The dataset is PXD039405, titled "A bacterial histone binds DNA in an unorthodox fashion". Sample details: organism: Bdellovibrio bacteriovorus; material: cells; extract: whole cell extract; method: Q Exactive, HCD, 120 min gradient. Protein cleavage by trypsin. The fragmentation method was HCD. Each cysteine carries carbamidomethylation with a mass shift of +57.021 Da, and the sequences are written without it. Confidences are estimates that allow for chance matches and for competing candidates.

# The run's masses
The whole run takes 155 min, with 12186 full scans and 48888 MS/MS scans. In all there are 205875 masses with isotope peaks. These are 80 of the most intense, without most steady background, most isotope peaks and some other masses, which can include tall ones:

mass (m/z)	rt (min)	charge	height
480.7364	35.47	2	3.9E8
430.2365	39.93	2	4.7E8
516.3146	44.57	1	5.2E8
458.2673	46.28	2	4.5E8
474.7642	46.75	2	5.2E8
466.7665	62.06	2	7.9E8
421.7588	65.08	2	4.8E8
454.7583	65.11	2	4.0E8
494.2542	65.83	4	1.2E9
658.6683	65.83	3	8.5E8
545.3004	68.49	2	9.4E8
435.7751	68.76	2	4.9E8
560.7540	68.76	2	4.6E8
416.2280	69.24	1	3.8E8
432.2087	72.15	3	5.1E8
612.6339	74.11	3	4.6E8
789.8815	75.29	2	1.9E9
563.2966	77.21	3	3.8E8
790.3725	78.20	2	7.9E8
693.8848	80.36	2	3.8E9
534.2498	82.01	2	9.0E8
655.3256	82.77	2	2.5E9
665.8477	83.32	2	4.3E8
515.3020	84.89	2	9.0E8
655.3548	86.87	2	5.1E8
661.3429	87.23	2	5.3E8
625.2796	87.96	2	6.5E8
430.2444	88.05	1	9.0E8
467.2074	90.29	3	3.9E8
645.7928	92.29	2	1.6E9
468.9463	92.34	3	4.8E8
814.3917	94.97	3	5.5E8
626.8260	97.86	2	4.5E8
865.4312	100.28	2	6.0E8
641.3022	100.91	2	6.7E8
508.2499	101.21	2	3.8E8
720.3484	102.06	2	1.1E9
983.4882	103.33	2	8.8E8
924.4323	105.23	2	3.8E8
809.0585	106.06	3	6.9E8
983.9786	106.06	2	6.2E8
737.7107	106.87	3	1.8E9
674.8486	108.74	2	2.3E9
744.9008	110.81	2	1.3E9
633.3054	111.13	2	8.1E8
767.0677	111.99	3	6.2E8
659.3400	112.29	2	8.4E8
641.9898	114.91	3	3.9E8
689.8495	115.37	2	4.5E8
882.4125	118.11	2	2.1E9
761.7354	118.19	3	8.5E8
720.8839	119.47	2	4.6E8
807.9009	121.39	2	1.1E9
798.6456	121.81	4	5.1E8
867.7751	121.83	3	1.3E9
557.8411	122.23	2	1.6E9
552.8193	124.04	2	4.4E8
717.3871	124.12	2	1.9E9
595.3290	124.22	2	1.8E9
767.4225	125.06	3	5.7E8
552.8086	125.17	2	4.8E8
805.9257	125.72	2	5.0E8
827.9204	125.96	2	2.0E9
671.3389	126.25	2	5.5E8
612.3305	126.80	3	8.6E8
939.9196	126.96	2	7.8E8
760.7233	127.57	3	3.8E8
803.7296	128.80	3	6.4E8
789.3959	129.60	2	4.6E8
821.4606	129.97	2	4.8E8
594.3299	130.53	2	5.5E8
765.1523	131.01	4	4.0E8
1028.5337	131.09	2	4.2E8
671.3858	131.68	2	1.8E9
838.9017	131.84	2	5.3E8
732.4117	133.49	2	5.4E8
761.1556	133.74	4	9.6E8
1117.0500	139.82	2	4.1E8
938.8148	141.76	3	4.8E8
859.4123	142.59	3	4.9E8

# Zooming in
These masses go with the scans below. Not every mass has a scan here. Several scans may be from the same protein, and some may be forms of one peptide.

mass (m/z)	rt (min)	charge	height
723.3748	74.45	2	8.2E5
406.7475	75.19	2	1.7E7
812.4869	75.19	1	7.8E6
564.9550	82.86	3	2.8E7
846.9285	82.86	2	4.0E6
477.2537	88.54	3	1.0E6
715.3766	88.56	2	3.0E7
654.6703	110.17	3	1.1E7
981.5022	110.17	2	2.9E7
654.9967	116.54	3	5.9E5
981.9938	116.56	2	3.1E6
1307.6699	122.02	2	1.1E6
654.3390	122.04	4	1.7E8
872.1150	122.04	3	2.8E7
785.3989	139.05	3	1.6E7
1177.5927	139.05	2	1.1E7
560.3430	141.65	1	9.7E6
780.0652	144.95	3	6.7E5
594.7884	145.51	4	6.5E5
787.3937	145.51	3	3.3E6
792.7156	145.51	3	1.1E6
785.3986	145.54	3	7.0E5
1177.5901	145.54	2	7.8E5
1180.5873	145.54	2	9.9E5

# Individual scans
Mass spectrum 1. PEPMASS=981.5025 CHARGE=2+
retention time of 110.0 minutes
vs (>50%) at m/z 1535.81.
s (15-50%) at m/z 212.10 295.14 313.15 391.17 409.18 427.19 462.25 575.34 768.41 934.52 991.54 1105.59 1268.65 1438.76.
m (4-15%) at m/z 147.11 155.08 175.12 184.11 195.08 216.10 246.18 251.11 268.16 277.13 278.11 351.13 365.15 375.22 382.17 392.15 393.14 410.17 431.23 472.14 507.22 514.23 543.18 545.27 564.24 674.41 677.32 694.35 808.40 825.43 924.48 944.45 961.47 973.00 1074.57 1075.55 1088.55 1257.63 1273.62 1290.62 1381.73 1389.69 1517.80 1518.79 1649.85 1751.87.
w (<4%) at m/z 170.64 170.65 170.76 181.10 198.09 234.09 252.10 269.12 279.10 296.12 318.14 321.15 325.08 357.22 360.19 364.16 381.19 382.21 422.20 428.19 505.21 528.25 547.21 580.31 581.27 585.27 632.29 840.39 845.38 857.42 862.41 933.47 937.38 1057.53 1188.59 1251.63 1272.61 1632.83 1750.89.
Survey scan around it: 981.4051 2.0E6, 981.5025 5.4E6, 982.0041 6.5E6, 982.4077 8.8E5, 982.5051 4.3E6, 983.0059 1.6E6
Sequence: NPTNPGLYNGPYVISEVK (0.99)
From: ABC transporter, substrate binding protein (appA, Q6ML31)
Peak annotations:
- y1, 147.11
- int PG, 155.08
- a2, 184.11
- b2-NH3, 195.08
- int TN-H2O, 198.09
- b2, 212.10
- int TN, 216.10
- y2, 246.18
- int PGL, 268.16
- int NPG, 269.12
- int YN, 278.11
- b3-H2O, 295.14
- b3-NH3, 296.12
- b3, 313.15
- int GPY, 318.14
- y3-H2O, 357.22
- int PYV, 360.19
- y3, 375.22
- b4-H2O, 409.18
- b4-NH3, 410.17
- b4, 427.19
- int PGLY, 431.23
- y4, 462.25
- b5-NH3, 507.22
- int PGLYN, 545.27
- b6-NH3, 564.24
- y5, 575.34
- int PTNPGL, 580.31
- b6, 581.27
- y6, 674.41
- b7-NH3, 677.32
- b7, 694.35
- y14 2+, 768.41
- y15 2+, 825.43
- b8-NH3, 840.39
- b8, 857.42
- y17 2+, 924.48
- y8, 934.52
- precursor-NH3 2+, 973.00
- y9, 991.54
- y10-NH3, 1088.55
- y10, 1105.59
- y11-NH3, 1251.63
- y11, 1268.65
- y12, 1381.73
- y13, 1438.76
- y14-H2O, 1517.80
- y14-NH3, 1518.79
- y14, 1535.81
- y15-NH3, 1632.83
- y15, 1649.85
- y16, 1750.89

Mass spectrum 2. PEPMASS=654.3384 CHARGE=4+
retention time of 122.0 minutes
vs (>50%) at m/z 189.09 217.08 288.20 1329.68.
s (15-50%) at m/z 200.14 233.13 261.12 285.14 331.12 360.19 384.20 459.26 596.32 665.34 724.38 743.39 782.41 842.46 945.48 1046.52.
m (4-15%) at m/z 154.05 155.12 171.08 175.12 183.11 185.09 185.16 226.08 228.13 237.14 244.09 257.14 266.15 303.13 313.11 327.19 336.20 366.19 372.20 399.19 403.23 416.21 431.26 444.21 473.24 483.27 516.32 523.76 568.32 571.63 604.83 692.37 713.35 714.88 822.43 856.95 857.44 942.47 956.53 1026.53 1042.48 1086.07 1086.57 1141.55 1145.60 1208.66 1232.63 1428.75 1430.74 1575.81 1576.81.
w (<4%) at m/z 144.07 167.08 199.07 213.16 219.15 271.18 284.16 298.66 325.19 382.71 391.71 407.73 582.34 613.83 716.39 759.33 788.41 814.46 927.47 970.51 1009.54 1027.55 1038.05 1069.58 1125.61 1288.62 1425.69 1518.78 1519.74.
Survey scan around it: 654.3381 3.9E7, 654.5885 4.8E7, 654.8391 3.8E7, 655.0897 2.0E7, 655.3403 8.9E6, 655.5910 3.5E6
Sequence: SENLPYVVHFVPSVTYEHIDLR (0.99)
From: ABC transporter, substrate binding protein (appA, Q6ML31)
Peak annotations:
- int PS-H2O, 167.08
- y1, 175.12
- int PS, 185.09
- a2, 189.09
- b2-H2O, 199.07
- int NL-CO, 200.14
- b2, 217.08
- int EN-H2O, 226.08
- int NL, 228.13
- int PY-CO, 233.13
- int EN, 244.09
- int HF-CO, 257.14
- int PY, 261.12
- int VPS-H2O, 266.15
- y2-NH3, 271.18
- int VPS, 284.16
- int HF, 285.14
- y2, 288.20
- a3, 303.13
- b3-H2O, 313.11
- int NLP, 325.19
- y5 2+, 327.19
- b3, 331.12
- int VVH, 336.20
- int PYV, 360.19
- y6-H2O 2+, 382.71
- int VHF, 384.20
- y6 2+, 391.71
- y3, 403.23
- a4, 416.21
- b4, 444.21
- int PYVV, 459.26
- y7 2+, 473.24
- int VVHF, 483.27
- y4, 516.32
- y8 2+, 523.76
- y14 3+, 571.63
- int PYVVH, 596.32
- y11 2+, 665.34
- y12 2+, 714.88
- y18 3+, 724.38
- int PYVVHF, 743.39
- y6, 782.41
- y13 2+, 788.41
- y7-H2O, 927.47
- y7, 945.48
- y8, 1046.52
- y18 2+, 1086.07
- y18 2+ isotope, 1086.57
- y9, 1145.60
- y10, 1232.63
- y11, 1329.68
- y12, 1428.75
- y13, 1575.81
- y13 isotope, 1576.81

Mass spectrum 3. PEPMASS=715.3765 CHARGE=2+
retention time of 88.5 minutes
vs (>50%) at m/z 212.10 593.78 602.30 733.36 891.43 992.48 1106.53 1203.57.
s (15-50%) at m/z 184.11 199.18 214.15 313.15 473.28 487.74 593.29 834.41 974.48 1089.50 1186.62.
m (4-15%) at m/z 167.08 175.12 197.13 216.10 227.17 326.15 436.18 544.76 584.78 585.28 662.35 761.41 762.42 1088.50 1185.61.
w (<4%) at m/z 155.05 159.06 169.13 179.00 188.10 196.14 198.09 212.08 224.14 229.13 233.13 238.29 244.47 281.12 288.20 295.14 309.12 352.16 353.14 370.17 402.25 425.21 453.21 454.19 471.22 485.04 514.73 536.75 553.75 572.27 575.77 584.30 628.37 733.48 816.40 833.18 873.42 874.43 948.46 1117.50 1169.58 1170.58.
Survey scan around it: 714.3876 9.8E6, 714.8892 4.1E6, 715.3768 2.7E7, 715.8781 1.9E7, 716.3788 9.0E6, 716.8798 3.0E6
Sequence: LIPNTGTMEANLR (0.99)
From: ABC transporter, substrate binding protein (appA, Q6ML31)
Peak annotations:
- y1, 175.12
- int PN-CO, 184.11
- int NT-CO, 188.10
- int NT-H2O, 198.09
- a2, 199.18
- int PN, 212.10
- int NT, 216.10
- b2, 227.17
- y2, 288.20
- int PNT-H2O, 295.14
- int PNT, 313.15
- int PNTG, 370.17
- y3, 402.25
- int PNTGT, 471.22
- y4, 473.28
- y9-H2O 2+, 487.74
- y10-H2O 2+, 544.76
- y11-H2O 2+, 593.29
- y11-H2O 2+ isotope, 593.78
- y11 2+, 602.30
- y6, 733.36
- y7-H2O, 816.40
- y7, 834.41
- y8-H2O, 873.42
- y8-H2O isotope, 874.43
- y8, 891.43
- y9-H2O, 974.48
- y9, 992.48
- y10-NH3, 1089.50
- y10, 1106.53
- y11, 1203.57

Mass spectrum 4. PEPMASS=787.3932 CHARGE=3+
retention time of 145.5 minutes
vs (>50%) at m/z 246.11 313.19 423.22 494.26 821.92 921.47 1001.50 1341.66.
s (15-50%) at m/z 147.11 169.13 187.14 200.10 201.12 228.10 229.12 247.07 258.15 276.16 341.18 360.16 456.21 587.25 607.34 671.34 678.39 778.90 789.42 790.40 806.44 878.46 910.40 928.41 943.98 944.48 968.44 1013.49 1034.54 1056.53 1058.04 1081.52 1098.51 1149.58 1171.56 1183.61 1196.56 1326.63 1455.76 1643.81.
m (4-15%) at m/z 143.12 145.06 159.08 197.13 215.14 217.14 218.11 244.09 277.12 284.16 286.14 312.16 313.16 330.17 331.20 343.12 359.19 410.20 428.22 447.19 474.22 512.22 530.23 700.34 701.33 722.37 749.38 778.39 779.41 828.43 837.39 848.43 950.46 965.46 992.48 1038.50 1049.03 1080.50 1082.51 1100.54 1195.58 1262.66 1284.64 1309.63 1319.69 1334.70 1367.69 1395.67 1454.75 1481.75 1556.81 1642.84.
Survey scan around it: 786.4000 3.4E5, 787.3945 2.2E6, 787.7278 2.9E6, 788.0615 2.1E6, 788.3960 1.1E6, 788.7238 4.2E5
Sequence: SGTIDMISTLGLDLDQALAFEK with a sodium ion in place of a proton (+21.982 Da) (unlocalised) (0.90)
From: ABC transporter, substrate binding protein (appA, Q6ML31)
Peak annotations:
- b2, 145.06
- y1, 147.11
- int GT, 159.08
- int TI-CO, 187.14
- int TI-H2O, 197.13
- int QA, 200.10
- int IS, 201.12
- int TI, 215.14
- a3, 218.11
- b3-H2O, 228.10
- int ID, 229.12
- int DQ, 244.09
- b3, 246.11
- int DM, 247.07
- y2-H2O, 258.15
- y2, 276.16
- int FE, 277.12
- int TID-H2O, 312.16
- int QAL, 313.19
- int TID, 330.17
- a4, 331.20
- b4-H2O, 341.18
- b4, 359.19
- int IDM, 360.16
- y3, 423.22
- int LDQA, 428.22
- b5-H2O, 456.21
- b5, 474.22
- y4, 494.26
- b6-H2O, 587.25
- y5, 607.34
- y12 2+, 671.34
- y6, 678.39
- b7-H2O, 700.34
- y7-NH3, 789.42
- y7, 806.44
- y15 2+, 821.92
- y16 2+, 878.46
- y8, 921.47
- y17 2+, 943.98
- y17 2+ isotope, 944.48
- y18-H2O 2+, 992.48
- y18 2+, 1001.50
- y9, 1034.54
- y19-H2O 2+, 1049.03
- y19 2+, 1058.04
- y10, 1171.56
- y11, 1284.64
- b13, 1326.63
- y12, 1341.66
- y13, 1454.75
- y15, 1642.84

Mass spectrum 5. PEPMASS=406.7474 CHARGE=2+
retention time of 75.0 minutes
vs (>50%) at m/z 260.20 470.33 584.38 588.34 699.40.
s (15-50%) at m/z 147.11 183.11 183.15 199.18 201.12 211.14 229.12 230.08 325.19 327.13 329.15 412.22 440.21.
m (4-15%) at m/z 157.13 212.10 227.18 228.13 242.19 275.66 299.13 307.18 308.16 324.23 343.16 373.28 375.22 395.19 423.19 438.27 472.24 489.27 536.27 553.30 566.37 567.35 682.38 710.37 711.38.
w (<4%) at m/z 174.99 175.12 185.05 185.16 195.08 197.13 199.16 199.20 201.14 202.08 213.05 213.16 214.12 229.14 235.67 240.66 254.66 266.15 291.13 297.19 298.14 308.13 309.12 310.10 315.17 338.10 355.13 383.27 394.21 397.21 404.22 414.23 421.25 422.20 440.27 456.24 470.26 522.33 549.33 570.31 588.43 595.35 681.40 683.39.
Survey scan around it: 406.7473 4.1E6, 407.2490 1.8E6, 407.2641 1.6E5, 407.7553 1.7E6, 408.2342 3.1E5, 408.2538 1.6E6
Sequence: LDNPILK (0.99)
From: ABC transporter, substrate binding protein (appA, Q6ML31)
Peak annotations:
- y1, 147.11
- int PI-CO, 183.15
- int IL-CO, 199.18
- a2, 201.12
- int DN-CO, 202.08
- int PI, 211.14
- int NP, 212.10
- int IL, 227.18
- b2, 229.12
- int DN, 230.08
- y4 2+, 235.67
- y2-H2O, 242.19
- y2, 260.20
- a3, 315.17
- int PIL, 324.23
- int NPI, 325.19
- int DNP, 327.13
- b3, 343.16
- y3, 373.28
- a4, 412.22
- b4-H2O, 422.20
- b4-NH3, 423.19
- int NPIL, 438.27
- b4, 440.21
- y4, 470.33
- b5-NH3, 536.27
- b5, 553.30
- y5-NH3, 567.35
- y5, 584.38
- y6-H2O, 681.40
- y6-NH3, 682.38
- y6, 699.40

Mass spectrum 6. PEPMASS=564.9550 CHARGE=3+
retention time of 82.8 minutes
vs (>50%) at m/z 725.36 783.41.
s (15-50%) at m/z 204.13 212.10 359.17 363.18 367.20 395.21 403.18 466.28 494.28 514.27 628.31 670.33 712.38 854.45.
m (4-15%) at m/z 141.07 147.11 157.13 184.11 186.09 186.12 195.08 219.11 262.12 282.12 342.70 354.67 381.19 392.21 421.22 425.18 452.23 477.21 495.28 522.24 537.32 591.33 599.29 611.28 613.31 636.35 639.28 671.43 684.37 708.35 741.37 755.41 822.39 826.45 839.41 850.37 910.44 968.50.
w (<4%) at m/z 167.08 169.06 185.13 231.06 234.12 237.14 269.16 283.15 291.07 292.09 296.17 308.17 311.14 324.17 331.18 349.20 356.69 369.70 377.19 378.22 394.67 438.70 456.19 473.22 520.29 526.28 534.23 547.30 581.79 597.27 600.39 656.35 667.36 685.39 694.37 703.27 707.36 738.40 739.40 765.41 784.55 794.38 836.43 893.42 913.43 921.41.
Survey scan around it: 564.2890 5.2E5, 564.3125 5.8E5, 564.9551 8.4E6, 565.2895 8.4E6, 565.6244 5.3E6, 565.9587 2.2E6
Sequence: LGSHVAFAANPNFYGK (0.99)
From: ABC transporter, substrate binding protein (appA, Q6ML31)
Peak annotations:
- y1, 147.11
- int NP-CO, 184.11
- int AN, 186.09
- y2-H2O, 186.12
- y2, 204.13
- int NP, 212.10
- int AF, 219.11
- int NF-CO, 234.12
- int HV, 237.14
- int NF, 262.12
- int GSH, 282.12
- int FY-CO, 283.15
- int HVA, 308.17
- int FY, 311.14
- int SHV, 324.17
- y6-NH3 2+, 354.67
- b7 2+, 356.69
- int PNF, 359.17
- y6 2+, 363.18
- y3, 367.20
- b4-H2O, 377.19
- int GSHV, 381.19
- b8 2+, 392.21
- b4, 395.21
- int NFY, 425.18
- int NPNF, 473.22
- y4, 514.27
- int PNFY, 522.24
- b6-H2O, 547.30
- b12-NH3 2+, 581.79
- y5-NH3, 611.28
- y5, 628.31
- b7-H2O, 694.37
- b7, 712.38
- y6, 725.36
- b8-H2O, 765.41
- b8, 783.41
- y7-NH3, 822.39
- y7, 839.41
- b9, 854.45
- y8-NH3, 893.42
- y8, 910.44
- b10, 968.50

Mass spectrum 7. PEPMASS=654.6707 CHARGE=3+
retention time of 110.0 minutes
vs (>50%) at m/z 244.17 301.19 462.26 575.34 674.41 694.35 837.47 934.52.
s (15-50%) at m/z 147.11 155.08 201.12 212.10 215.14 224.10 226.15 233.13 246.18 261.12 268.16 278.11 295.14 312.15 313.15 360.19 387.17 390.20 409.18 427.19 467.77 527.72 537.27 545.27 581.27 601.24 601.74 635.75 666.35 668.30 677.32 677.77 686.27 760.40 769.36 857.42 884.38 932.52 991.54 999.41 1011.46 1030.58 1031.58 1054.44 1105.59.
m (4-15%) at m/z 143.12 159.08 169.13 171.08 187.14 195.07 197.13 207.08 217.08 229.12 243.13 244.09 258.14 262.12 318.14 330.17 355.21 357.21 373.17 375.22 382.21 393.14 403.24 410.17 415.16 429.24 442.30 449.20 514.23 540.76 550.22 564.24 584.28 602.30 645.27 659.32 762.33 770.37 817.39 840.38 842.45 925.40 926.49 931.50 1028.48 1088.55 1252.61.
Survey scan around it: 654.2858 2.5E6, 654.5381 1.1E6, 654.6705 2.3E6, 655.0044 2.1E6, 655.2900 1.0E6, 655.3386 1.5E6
The same neutral mass as scan 1, in a different charge state and at about the same time. The peaks in common include that scan's y2, y3, y4, y5, y6, y8, y9 and y10.
Sequence: NPTNPGLYNGPYVISEVK (0.98)
From: ABC transporter, substrate binding protein (appA, Q6ML31)
Peak annotations:
- y1, 147.11
- int PG, 155.08
- b2-NH3, 195.07
- int IS, 201.12
- b2, 212.10
- int SE, 217.08
- int EV, 229.12
- int PY-CO, 233.13
- y2, 246.18
- int PY, 261.12
- int PGL, 268.16
- int YN, 278.11
- b3-H2O, 295.14
- int ISE-H2O, 312.15
- b3, 313.15
- int GPY, 318.14
- int ISE, 330.17
- y3-H2O, 357.21
- int PYV, 360.19
- y3, 375.22
- int NPGL, 382.21
- b4-H2O, 409.18
- b4-NH3, 410.17
- b4, 427.19
- int VISE, 429.24
- y4, 462.26
- y8 2+, 467.77
- int PGLYN, 545.27
- b6-NH3, 564.24
- y5, 575.34
- b6, 581.27
- a7, 666.35
- y6, 674.41
- b7-NH3, 677.32
- b7, 694.35
- y7, 837.47
- b8-NH3, 840.38
- b8, 857.42
- y8, 934.52
- y9, 991.54
- b10-NH3, 1011.46
- b10, 1028.48
- y10-NH3, 1088.55
- y10, 1105.59

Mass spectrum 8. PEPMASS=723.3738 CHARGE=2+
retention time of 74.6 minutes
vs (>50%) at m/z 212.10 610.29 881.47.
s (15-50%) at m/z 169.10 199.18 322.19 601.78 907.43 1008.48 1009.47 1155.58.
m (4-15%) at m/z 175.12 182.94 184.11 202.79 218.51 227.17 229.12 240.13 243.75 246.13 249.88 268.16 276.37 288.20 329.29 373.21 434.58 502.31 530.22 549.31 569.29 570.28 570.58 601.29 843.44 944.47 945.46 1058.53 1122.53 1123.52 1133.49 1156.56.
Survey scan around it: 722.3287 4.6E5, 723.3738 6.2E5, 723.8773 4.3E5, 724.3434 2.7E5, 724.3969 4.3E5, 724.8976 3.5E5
Relative to scan 3, this peptide measures about 15.99 Da heavier. The peaks in common include scan 3's b2, y1 and y2. Moved by the same mass, divided by the ion's charge: scan 3's y8 to 907.43, y9 to 1008.48, y10 to 1122.53, y11 2+ to 610.29.
Sequence: LIPNTGTM(ox)EANLR (0.99)
From: ABC transporter, substrate binding protein (appA, Q6ML31)
Peak annotations:
- y1, 175.12
- a2, 199.18
- b2, 227.17
- y2, 288.20
- y11-H2O 2+, 601.29
- y11-NH3 2+, 601.78
- y11 2+, 610.29
- y8, 907.43
- y9-CH4SO, 944.47
- y9, 1008.48
- y10, 1122.53
- y11-CH4SO, 1155.58

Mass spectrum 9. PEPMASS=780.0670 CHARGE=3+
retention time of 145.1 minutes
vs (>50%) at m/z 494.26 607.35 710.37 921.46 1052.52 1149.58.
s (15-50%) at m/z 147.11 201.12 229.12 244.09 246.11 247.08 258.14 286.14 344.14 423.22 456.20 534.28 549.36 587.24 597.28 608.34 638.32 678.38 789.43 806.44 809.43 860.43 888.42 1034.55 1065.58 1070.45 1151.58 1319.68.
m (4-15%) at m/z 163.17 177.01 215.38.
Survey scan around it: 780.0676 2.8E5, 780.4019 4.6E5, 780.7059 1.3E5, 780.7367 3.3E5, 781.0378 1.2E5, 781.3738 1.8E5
Against scan 4, the neutral mass is about 21.98 Da lighter. The peaks in common include scan 4's b3, y1, y3, y4, y6, y7, y8 and y9. Shifted by that mass: that scan's y10 to 1149.58, y12 to 1319.68.
Sequence: SGTIDMISTLGLDLDQALAFEK (0.99)
From: ABC transporter, substrate binding protein (appA, Q6ML31)
Peak annotations:
- y1, 147.11
- int IS, 201.12
- int DQ, 244.09
- b3, 246.11
- int DM, 247.08
- y2-H2O, 258.14
- int GLD, 286.14
- y3, 423.22
- y4, 494.26
- y6, 678.38
- y7, 806.44
- y8, 921.46
- y9, 1034.55
- y10, 1149.58
- y12, 1319.68
Further peaks fit a co-eluting peptide: LDDIGVEGMQMVDQVIQMYR [z=3] - b2 229.12, b3 344.14, y4 597.28, y5 710.37, y6 809.43, y8 1052.52

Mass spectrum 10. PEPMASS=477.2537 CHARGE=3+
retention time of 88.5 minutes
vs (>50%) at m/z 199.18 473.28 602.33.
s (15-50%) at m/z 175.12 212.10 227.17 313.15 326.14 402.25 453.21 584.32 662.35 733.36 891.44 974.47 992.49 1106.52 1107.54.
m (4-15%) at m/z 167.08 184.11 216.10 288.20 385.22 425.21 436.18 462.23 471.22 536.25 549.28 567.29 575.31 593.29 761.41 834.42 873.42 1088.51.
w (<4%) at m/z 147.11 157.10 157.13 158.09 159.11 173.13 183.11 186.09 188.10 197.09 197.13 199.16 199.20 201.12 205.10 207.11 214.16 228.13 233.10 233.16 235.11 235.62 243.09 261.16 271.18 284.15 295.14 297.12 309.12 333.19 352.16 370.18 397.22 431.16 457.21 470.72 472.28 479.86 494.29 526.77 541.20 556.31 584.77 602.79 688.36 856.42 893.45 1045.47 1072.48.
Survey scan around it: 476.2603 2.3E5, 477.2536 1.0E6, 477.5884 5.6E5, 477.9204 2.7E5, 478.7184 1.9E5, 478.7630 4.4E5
The same neutral mass as scan 3, in a different charge state and at about the same time. Recurring here: scan 3's y2, y3, y4, y6, y7, y8, y9 and y10.
Sequence: LIPNTGTMEANLR (0.99)
From: ABC transporter, substrate binding protein (appA, Q6ML31)
Peak annotations:
- y1-NH3, 158.09
- y1, 175.12
- int PN-CO, 184.11
- int AN, 186.09
- int NT-CO, 188.10
- a2, 199.18
- int TM-CO, 205.10
- int PN, 212.10
- int NT, 216.10
- b2, 227.17
- int NL, 228.13
- int TM, 233.10
- y2-NH3, 271.18
- y2, 288.20
- int PNT-H2O, 295.14
- int PNT, 313.15
- y3-NH3, 385.22
- y3, 402.25
- int PNTGT, 471.22
- y4, 473.28
- y5-H2O, 584.32
- y11-H2O 2+, 593.29
- y5, 602.33
- y6, 733.36
- y7, 834.42
- y8-H2O, 873.42
- y8, 891.44
- y9-H2O, 974.47
- y9, 992.49
- y10-H2O, 1088.51
- y10, 1106.52
Further peaks fit a co-eluting peptide: QIPNNVVSLESAR [z=3] - y3 333.19, y4 462.23, b5 567.29, y5 575.31, y6 662.35, y7 761.41

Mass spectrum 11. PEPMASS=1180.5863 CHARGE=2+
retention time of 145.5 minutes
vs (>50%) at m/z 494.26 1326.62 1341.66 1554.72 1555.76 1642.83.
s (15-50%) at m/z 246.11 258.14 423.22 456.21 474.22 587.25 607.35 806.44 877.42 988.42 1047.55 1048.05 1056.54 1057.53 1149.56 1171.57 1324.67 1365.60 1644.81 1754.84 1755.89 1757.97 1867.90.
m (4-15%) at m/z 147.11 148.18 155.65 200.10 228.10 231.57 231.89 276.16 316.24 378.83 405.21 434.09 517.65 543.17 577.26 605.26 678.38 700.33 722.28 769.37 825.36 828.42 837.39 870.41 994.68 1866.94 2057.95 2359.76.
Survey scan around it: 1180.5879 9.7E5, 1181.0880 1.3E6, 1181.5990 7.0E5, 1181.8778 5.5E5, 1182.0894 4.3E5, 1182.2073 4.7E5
Same neutral mass as scan 4, in a different charge state and at about the same time. A modification may sit on another residue here, which would move the fragments between the two sites. The peaks in common include scan 4's y3, y4, y5, y6, y7, y10, y12 and y15.
Sequence: SGTIDMISTLGLDLDQALAFEK with a sodium ion in place of a proton (+21.982 Da); the site is not settled (0.90)
From: ABC transporter, substrate binding protein (appA, Q6ML31)
Peak annotations:
- y1, 147.11
- int QA, 200.10
- b3-H2O, 228.10
- b3, 246.11
- y2-H2O, 258.14
- y2, 276.16
- y3-H2O, 405.21
- y3, 423.22
- b5-H2O, 456.21
- b5, 474.22
- y4, 494.26
- b6-H2O, 587.25
- b6, 605.26
- y5, 607.35
- y6, 678.38
- b7-H2O, 700.33
- y7, 806.44
- y9, 1056.54
- y10, 1171.57
- y12, 1341.66
- b15, 1554.72
- y15, 1642.83
- y16, 1755.89
- b18, 1866.94

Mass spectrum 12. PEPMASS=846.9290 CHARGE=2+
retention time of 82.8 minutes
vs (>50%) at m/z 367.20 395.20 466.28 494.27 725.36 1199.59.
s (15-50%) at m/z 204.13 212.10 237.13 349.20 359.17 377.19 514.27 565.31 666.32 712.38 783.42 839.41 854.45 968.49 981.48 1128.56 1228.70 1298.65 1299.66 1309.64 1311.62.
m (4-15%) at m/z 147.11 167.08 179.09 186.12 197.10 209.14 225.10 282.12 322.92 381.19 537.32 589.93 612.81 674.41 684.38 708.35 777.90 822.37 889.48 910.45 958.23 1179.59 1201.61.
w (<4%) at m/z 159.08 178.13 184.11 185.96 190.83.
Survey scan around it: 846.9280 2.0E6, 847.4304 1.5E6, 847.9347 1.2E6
Same neutral mass as scan 6, at another charge and at about the same time. Recurring here: scan 6's b10, y1, y2, y3, y4, y6, y7 and y8.
Sequence: LGSHVAFAANPNFYGK (0.99)
From: ABC transporter, substrate binding protein (appA, Q6ML31)
Peak annotations:
- y1, 147.11
- int NP-CO, 184.11
- y2-H2O, 186.12
- int SH-CO, 197.10
- y2, 204.13
- int HV-CO, 209.14
- int NP, 212.10
- int SH, 225.10
- int HV, 237.13
- int GSH, 282.12
- int PNF, 359.17
- y3, 367.20
- b4-H2O, 377.19
- int GSHV, 381.19
- b4, 395.20
- a5, 466.28
- b5, 494.27
- y4, 514.27
- a6, 537.32
- b6, 565.31
- b7, 712.38
- y6, 725.36
- b8, 783.42
- y7-NH3, 822.37
- y7, 839.41
- b9, 854.45
- y8, 910.45
- b10, 968.49
- y9, 981.48
- y10, 1128.56
- b12, 1179.59
- y11, 1199.59
- y12, 1298.65
- y12 isotope, 1299.66
- b13-NH3, 1309.64

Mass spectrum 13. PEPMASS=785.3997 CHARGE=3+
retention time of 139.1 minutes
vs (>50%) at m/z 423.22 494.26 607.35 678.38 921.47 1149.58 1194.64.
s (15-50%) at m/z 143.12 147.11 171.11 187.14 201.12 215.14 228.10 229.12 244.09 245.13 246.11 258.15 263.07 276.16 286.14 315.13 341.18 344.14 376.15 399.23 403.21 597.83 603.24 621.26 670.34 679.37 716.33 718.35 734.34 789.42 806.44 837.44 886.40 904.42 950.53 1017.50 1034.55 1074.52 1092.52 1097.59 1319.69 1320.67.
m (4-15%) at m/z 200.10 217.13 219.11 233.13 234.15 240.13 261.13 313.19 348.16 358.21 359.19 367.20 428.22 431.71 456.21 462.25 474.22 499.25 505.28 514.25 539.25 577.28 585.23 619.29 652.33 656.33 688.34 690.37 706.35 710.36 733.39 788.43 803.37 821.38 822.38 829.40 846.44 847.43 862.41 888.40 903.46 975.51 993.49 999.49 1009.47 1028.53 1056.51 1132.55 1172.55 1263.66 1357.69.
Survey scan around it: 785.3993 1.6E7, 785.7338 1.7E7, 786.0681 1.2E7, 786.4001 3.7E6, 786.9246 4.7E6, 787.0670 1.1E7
Relative to scan 9, this peptide measures about 16.00 Da heavier. Recurring here: that scan's y3, y4, y6, y7, y8, y9, y10 and y12.
Sequence: SGTIDM(ox)ISTLGLDLDQALAFEK (0.99)
From: ABC transporter, substrate binding protein (appA, Q6ML31)
Peak annotations:
- int LG-CO, 143.12
- y1, 147.11
- int LG, 171.11
- int TI-CO, 187.14
- int QA, 200.10
- int IS, 201.12
- int TI, 215.14
- int AF, 219.11
- b3-H2O, 228.10
- int ID, 229.12
- int M(ox)I-CO, 233.13
- int DQ, 244.09
- b3, 246.11
- y2-H2O, 258.15
- int M(ox)I, 261.13
- int DM(ox), 263.07
- y2, 276.16
- int GLD, 286.14
- int QAL, 313.19
- int DQA, 315.13
- b4-H2O, 341.18
- int DLD, 344.14
- int M(ox)IS, 348.16
- b4, 359.19
- int LGLD, 399.23
- y3, 423.22
- int LDQA, 428.22
- b5-H2O, 456.21
- b5, 474.22
- y4, 494.26
- b6-H2O, 603.24
- y5, 607.35
- b6, 621.26
- b7-CH4SO, 670.34
- y6, 678.38
- a7, 706.35
- b7-H2O, 716.33
- b7, 734.34
- y7-H2O, 788.43
- y7-NH3, 789.42
- b8-H2O, 803.37
- y7, 806.44
- b8, 821.38
- y8-H2O, 903.46
- b9-H2O, 904.42
- y8, 921.47
- b10-H2O, 1017.50
- b11-CH4SO, 1028.53
- y9, 1034.55
- b11-H2O, 1074.52
- b11, 1092.52
- y10-NH3, 1132.55
- y10, 1149.58
- y12, 1319.69

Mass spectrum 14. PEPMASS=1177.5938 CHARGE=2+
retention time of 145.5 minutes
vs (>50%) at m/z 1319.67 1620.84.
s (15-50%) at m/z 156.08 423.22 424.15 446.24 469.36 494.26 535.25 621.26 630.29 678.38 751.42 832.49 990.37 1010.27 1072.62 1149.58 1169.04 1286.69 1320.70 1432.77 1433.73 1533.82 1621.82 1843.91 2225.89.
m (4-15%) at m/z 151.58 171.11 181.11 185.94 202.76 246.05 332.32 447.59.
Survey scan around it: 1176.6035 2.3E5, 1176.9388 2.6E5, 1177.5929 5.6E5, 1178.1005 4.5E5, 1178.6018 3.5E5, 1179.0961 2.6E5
Same neutral mass as scan 13, in a different charge state, but 6 min later. The peaks in common include scan 13's b6, y3, y4, y6, y10 and y12.
Sequence: SGTIDM(ox)ISTLGLDLDQALAFEK (0.90)
From: ABC transporter, substrate binding protein (appA, Q6ML31)
Peak annotations:
- int LG, 171.11
- y3, 423.22
- y4, 494.26
- b6, 621.26
- y6, 678.38
- y10, 1149.58
- y12, 1319.67
- y13, 1432.77
- b14, 1433.73
- y14, 1533.82
- y15, 1620.84
- b18-NH3, 1843.91

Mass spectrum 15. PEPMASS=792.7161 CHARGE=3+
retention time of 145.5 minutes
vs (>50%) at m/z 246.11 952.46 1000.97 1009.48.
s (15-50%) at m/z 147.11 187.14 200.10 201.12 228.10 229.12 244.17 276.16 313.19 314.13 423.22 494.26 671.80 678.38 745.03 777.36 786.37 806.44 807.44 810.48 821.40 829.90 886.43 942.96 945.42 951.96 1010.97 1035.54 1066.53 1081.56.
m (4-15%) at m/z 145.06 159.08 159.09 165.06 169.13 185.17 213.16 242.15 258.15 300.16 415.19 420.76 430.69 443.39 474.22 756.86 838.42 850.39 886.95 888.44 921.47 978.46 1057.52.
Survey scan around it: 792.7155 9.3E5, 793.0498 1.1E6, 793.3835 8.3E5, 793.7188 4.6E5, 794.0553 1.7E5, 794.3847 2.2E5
Compared with scan 9, the neutral mass is about 37.95 Da heavier. Recurring here: that scan's b3, y1, y3, y4, y6, y7 and y8.
Sequence: SGTIDMISTLGLDLDQALAFEK, carrying a calcium ion in place of two protons (+37.947 Da) at an undetermined site (0.90)
From: ABC transporter, substrate binding protein (appA, Q6ML31)
Peak annotations:
- b2, 145.06
- y1, 147.11
- int GT, 159.08
- int QA, 200.10
- int IS, 201.12
- b3-H2O, 228.10
- int ID, 229.12
- b3, 246.11
- y2-H2O, 258.15
- y2, 276.16
- int QAL, 313.19
- y3, 423.22
- b5, 474.22
- y4, 494.26
- y6, 678.38
- y7, 806.44
- y15-NH3 2+, 821.40
- y15 2+, 829.90
- y8, 921.47
- y17-H2O 2+, 942.96
- y17 2+, 951.96
- y18-NH3 2+, 1000.97
- y18 2+, 1009.48

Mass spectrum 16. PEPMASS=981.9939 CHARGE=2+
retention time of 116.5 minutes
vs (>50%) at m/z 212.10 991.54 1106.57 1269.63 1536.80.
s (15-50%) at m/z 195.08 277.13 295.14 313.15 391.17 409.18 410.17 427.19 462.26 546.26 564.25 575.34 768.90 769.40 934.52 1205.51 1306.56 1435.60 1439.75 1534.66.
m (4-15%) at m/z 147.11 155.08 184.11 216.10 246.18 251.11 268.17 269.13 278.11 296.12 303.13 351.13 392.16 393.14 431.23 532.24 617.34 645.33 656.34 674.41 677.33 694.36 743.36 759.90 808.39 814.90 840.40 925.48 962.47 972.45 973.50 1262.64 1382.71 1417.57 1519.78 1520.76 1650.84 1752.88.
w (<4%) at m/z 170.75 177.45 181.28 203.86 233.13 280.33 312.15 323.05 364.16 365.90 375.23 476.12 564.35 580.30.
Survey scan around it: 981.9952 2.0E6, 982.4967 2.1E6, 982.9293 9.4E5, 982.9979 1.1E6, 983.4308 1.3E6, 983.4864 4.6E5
Against scan 1, the neutral mass is about 0.98 Da heavier. Recurring here: scan 1's y1, y2, y3, y4, y5, y6, y8 and y9. Moved by the same mass: scan 1's y10 to 1106.57, y11 to 1269.63, y12 to 1382.71, y13 to 1439.75, y14 to 1536.80.
Sequence: NPTNPGLYN(deam)GPYVISEVK (0.99)
From: ABC transporter, substrate binding protein (appA, Q6ML31)
Peak annotations:
- y1, 147.11
- int PG, 155.08
- a2, 184.11
- b2-NH3, 195.08
- b2, 212.10
- int TN, 216.10
- y2, 246.18
- int PGL, 268.17
- int NPG, 269.13
- b3-H2O, 295.14
- b3-NH3, 296.12
- b3, 313.15
- y3, 375.23
- b4-H2O, 409.18
- b4-NH3, 410.17
- b4, 427.19
- int PGLY, 431.23
- y4, 462.26
- int PGLYN(deam), 546.26
- b6-NH3, 564.25
- y5, 575.34
- y6, 674.41
- b7-NH3, 677.33
- b7, 694.36
- y14-H2O 2+, 759.90
- y14 2+, 768.90
- y14 2+ isotope, 769.40
- b8-NH3, 840.40
- y8, 934.52
- b9, 972.45
- y9, 991.54
- y10, 1106.57
- y11, 1269.63
- y12, 1382.71
- y13, 1439.75
- y14-NH3, 1519.78
- y14, 1536.80
- y15, 1650.84

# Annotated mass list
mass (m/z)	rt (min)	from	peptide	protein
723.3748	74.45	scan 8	LIPNTGTM(ox)EANLR	appA
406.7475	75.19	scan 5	LDNPILK	appA
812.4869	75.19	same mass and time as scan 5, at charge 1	LDNPILK	appA
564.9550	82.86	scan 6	LGSHVAFAANPNFYGK	appA
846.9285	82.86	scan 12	LGSHVAFAANPNFYGK	appA
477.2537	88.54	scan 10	LIPNTGTMEANLR	appA
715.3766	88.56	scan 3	LIPNTGTMEANLR	appA
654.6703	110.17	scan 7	NPTNPGLYNGPYVISEVK	appA
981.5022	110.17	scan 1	NPTNPGLYNGPYVISEVK	appA
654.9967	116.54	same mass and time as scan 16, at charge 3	NPTNPGLYN(deam)GPYVISEVK	appA
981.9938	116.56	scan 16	NPTNPGLYN(deam)GPYVISEVK	appA
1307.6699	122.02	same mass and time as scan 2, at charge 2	SENLPYVVHFVPSVTYEHIDLR	appA
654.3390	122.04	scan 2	SENLPYVVHFVPSVTYEHIDLR	appA
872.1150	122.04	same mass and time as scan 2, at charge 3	SENLPYVVHFVPSVTYEHIDLR	appA
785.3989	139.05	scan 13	SGTIDM(ox)ISTLGLDLDQALAFEK	appA
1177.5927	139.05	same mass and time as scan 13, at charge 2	SGTIDM(ox)ISTLGLDLDQALAFEK	appA
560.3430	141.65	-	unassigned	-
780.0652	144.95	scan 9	SGTIDMISTLGLDLDQALAFEK	appA
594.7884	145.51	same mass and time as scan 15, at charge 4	SGTIDMISTLGLDLDQALAFEK plus a calcium ion in place of two protons (+37.947 Da), site not determined	appA
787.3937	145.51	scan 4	SGTIDMISTLGLDLDQALAFEK with a sodium ion in place of a proton (+21.982 Da) (unlocalised)	appA
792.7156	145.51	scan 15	SGTIDMISTLGLDLDQALAFEK plus a calcium ion in place of two protons (+37.947 Da), site not determined	appA
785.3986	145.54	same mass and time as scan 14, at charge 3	SGTIDM(ox)ISTLGLDLDQALAFEK	appA
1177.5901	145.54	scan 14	SGTIDM(ox)ISTLGLDLDQALAFEK	appA
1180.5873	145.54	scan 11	SGTIDMISTLGLDLDQALAFEK, carrying a sodium ion in place of a proton (+21.982 Da) at an undetermined site	appA

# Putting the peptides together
- Scans 1, 2, 3, 4, 5, 6, 7, 8, 9, 10, 11, 12, 13, 14, 15 and 16: 6 peptides of ABC transporter, substrate binding protein (appA, Q6ML31). These scans cover residues 206-239, 250-284 and 288-316 of its 564 residues.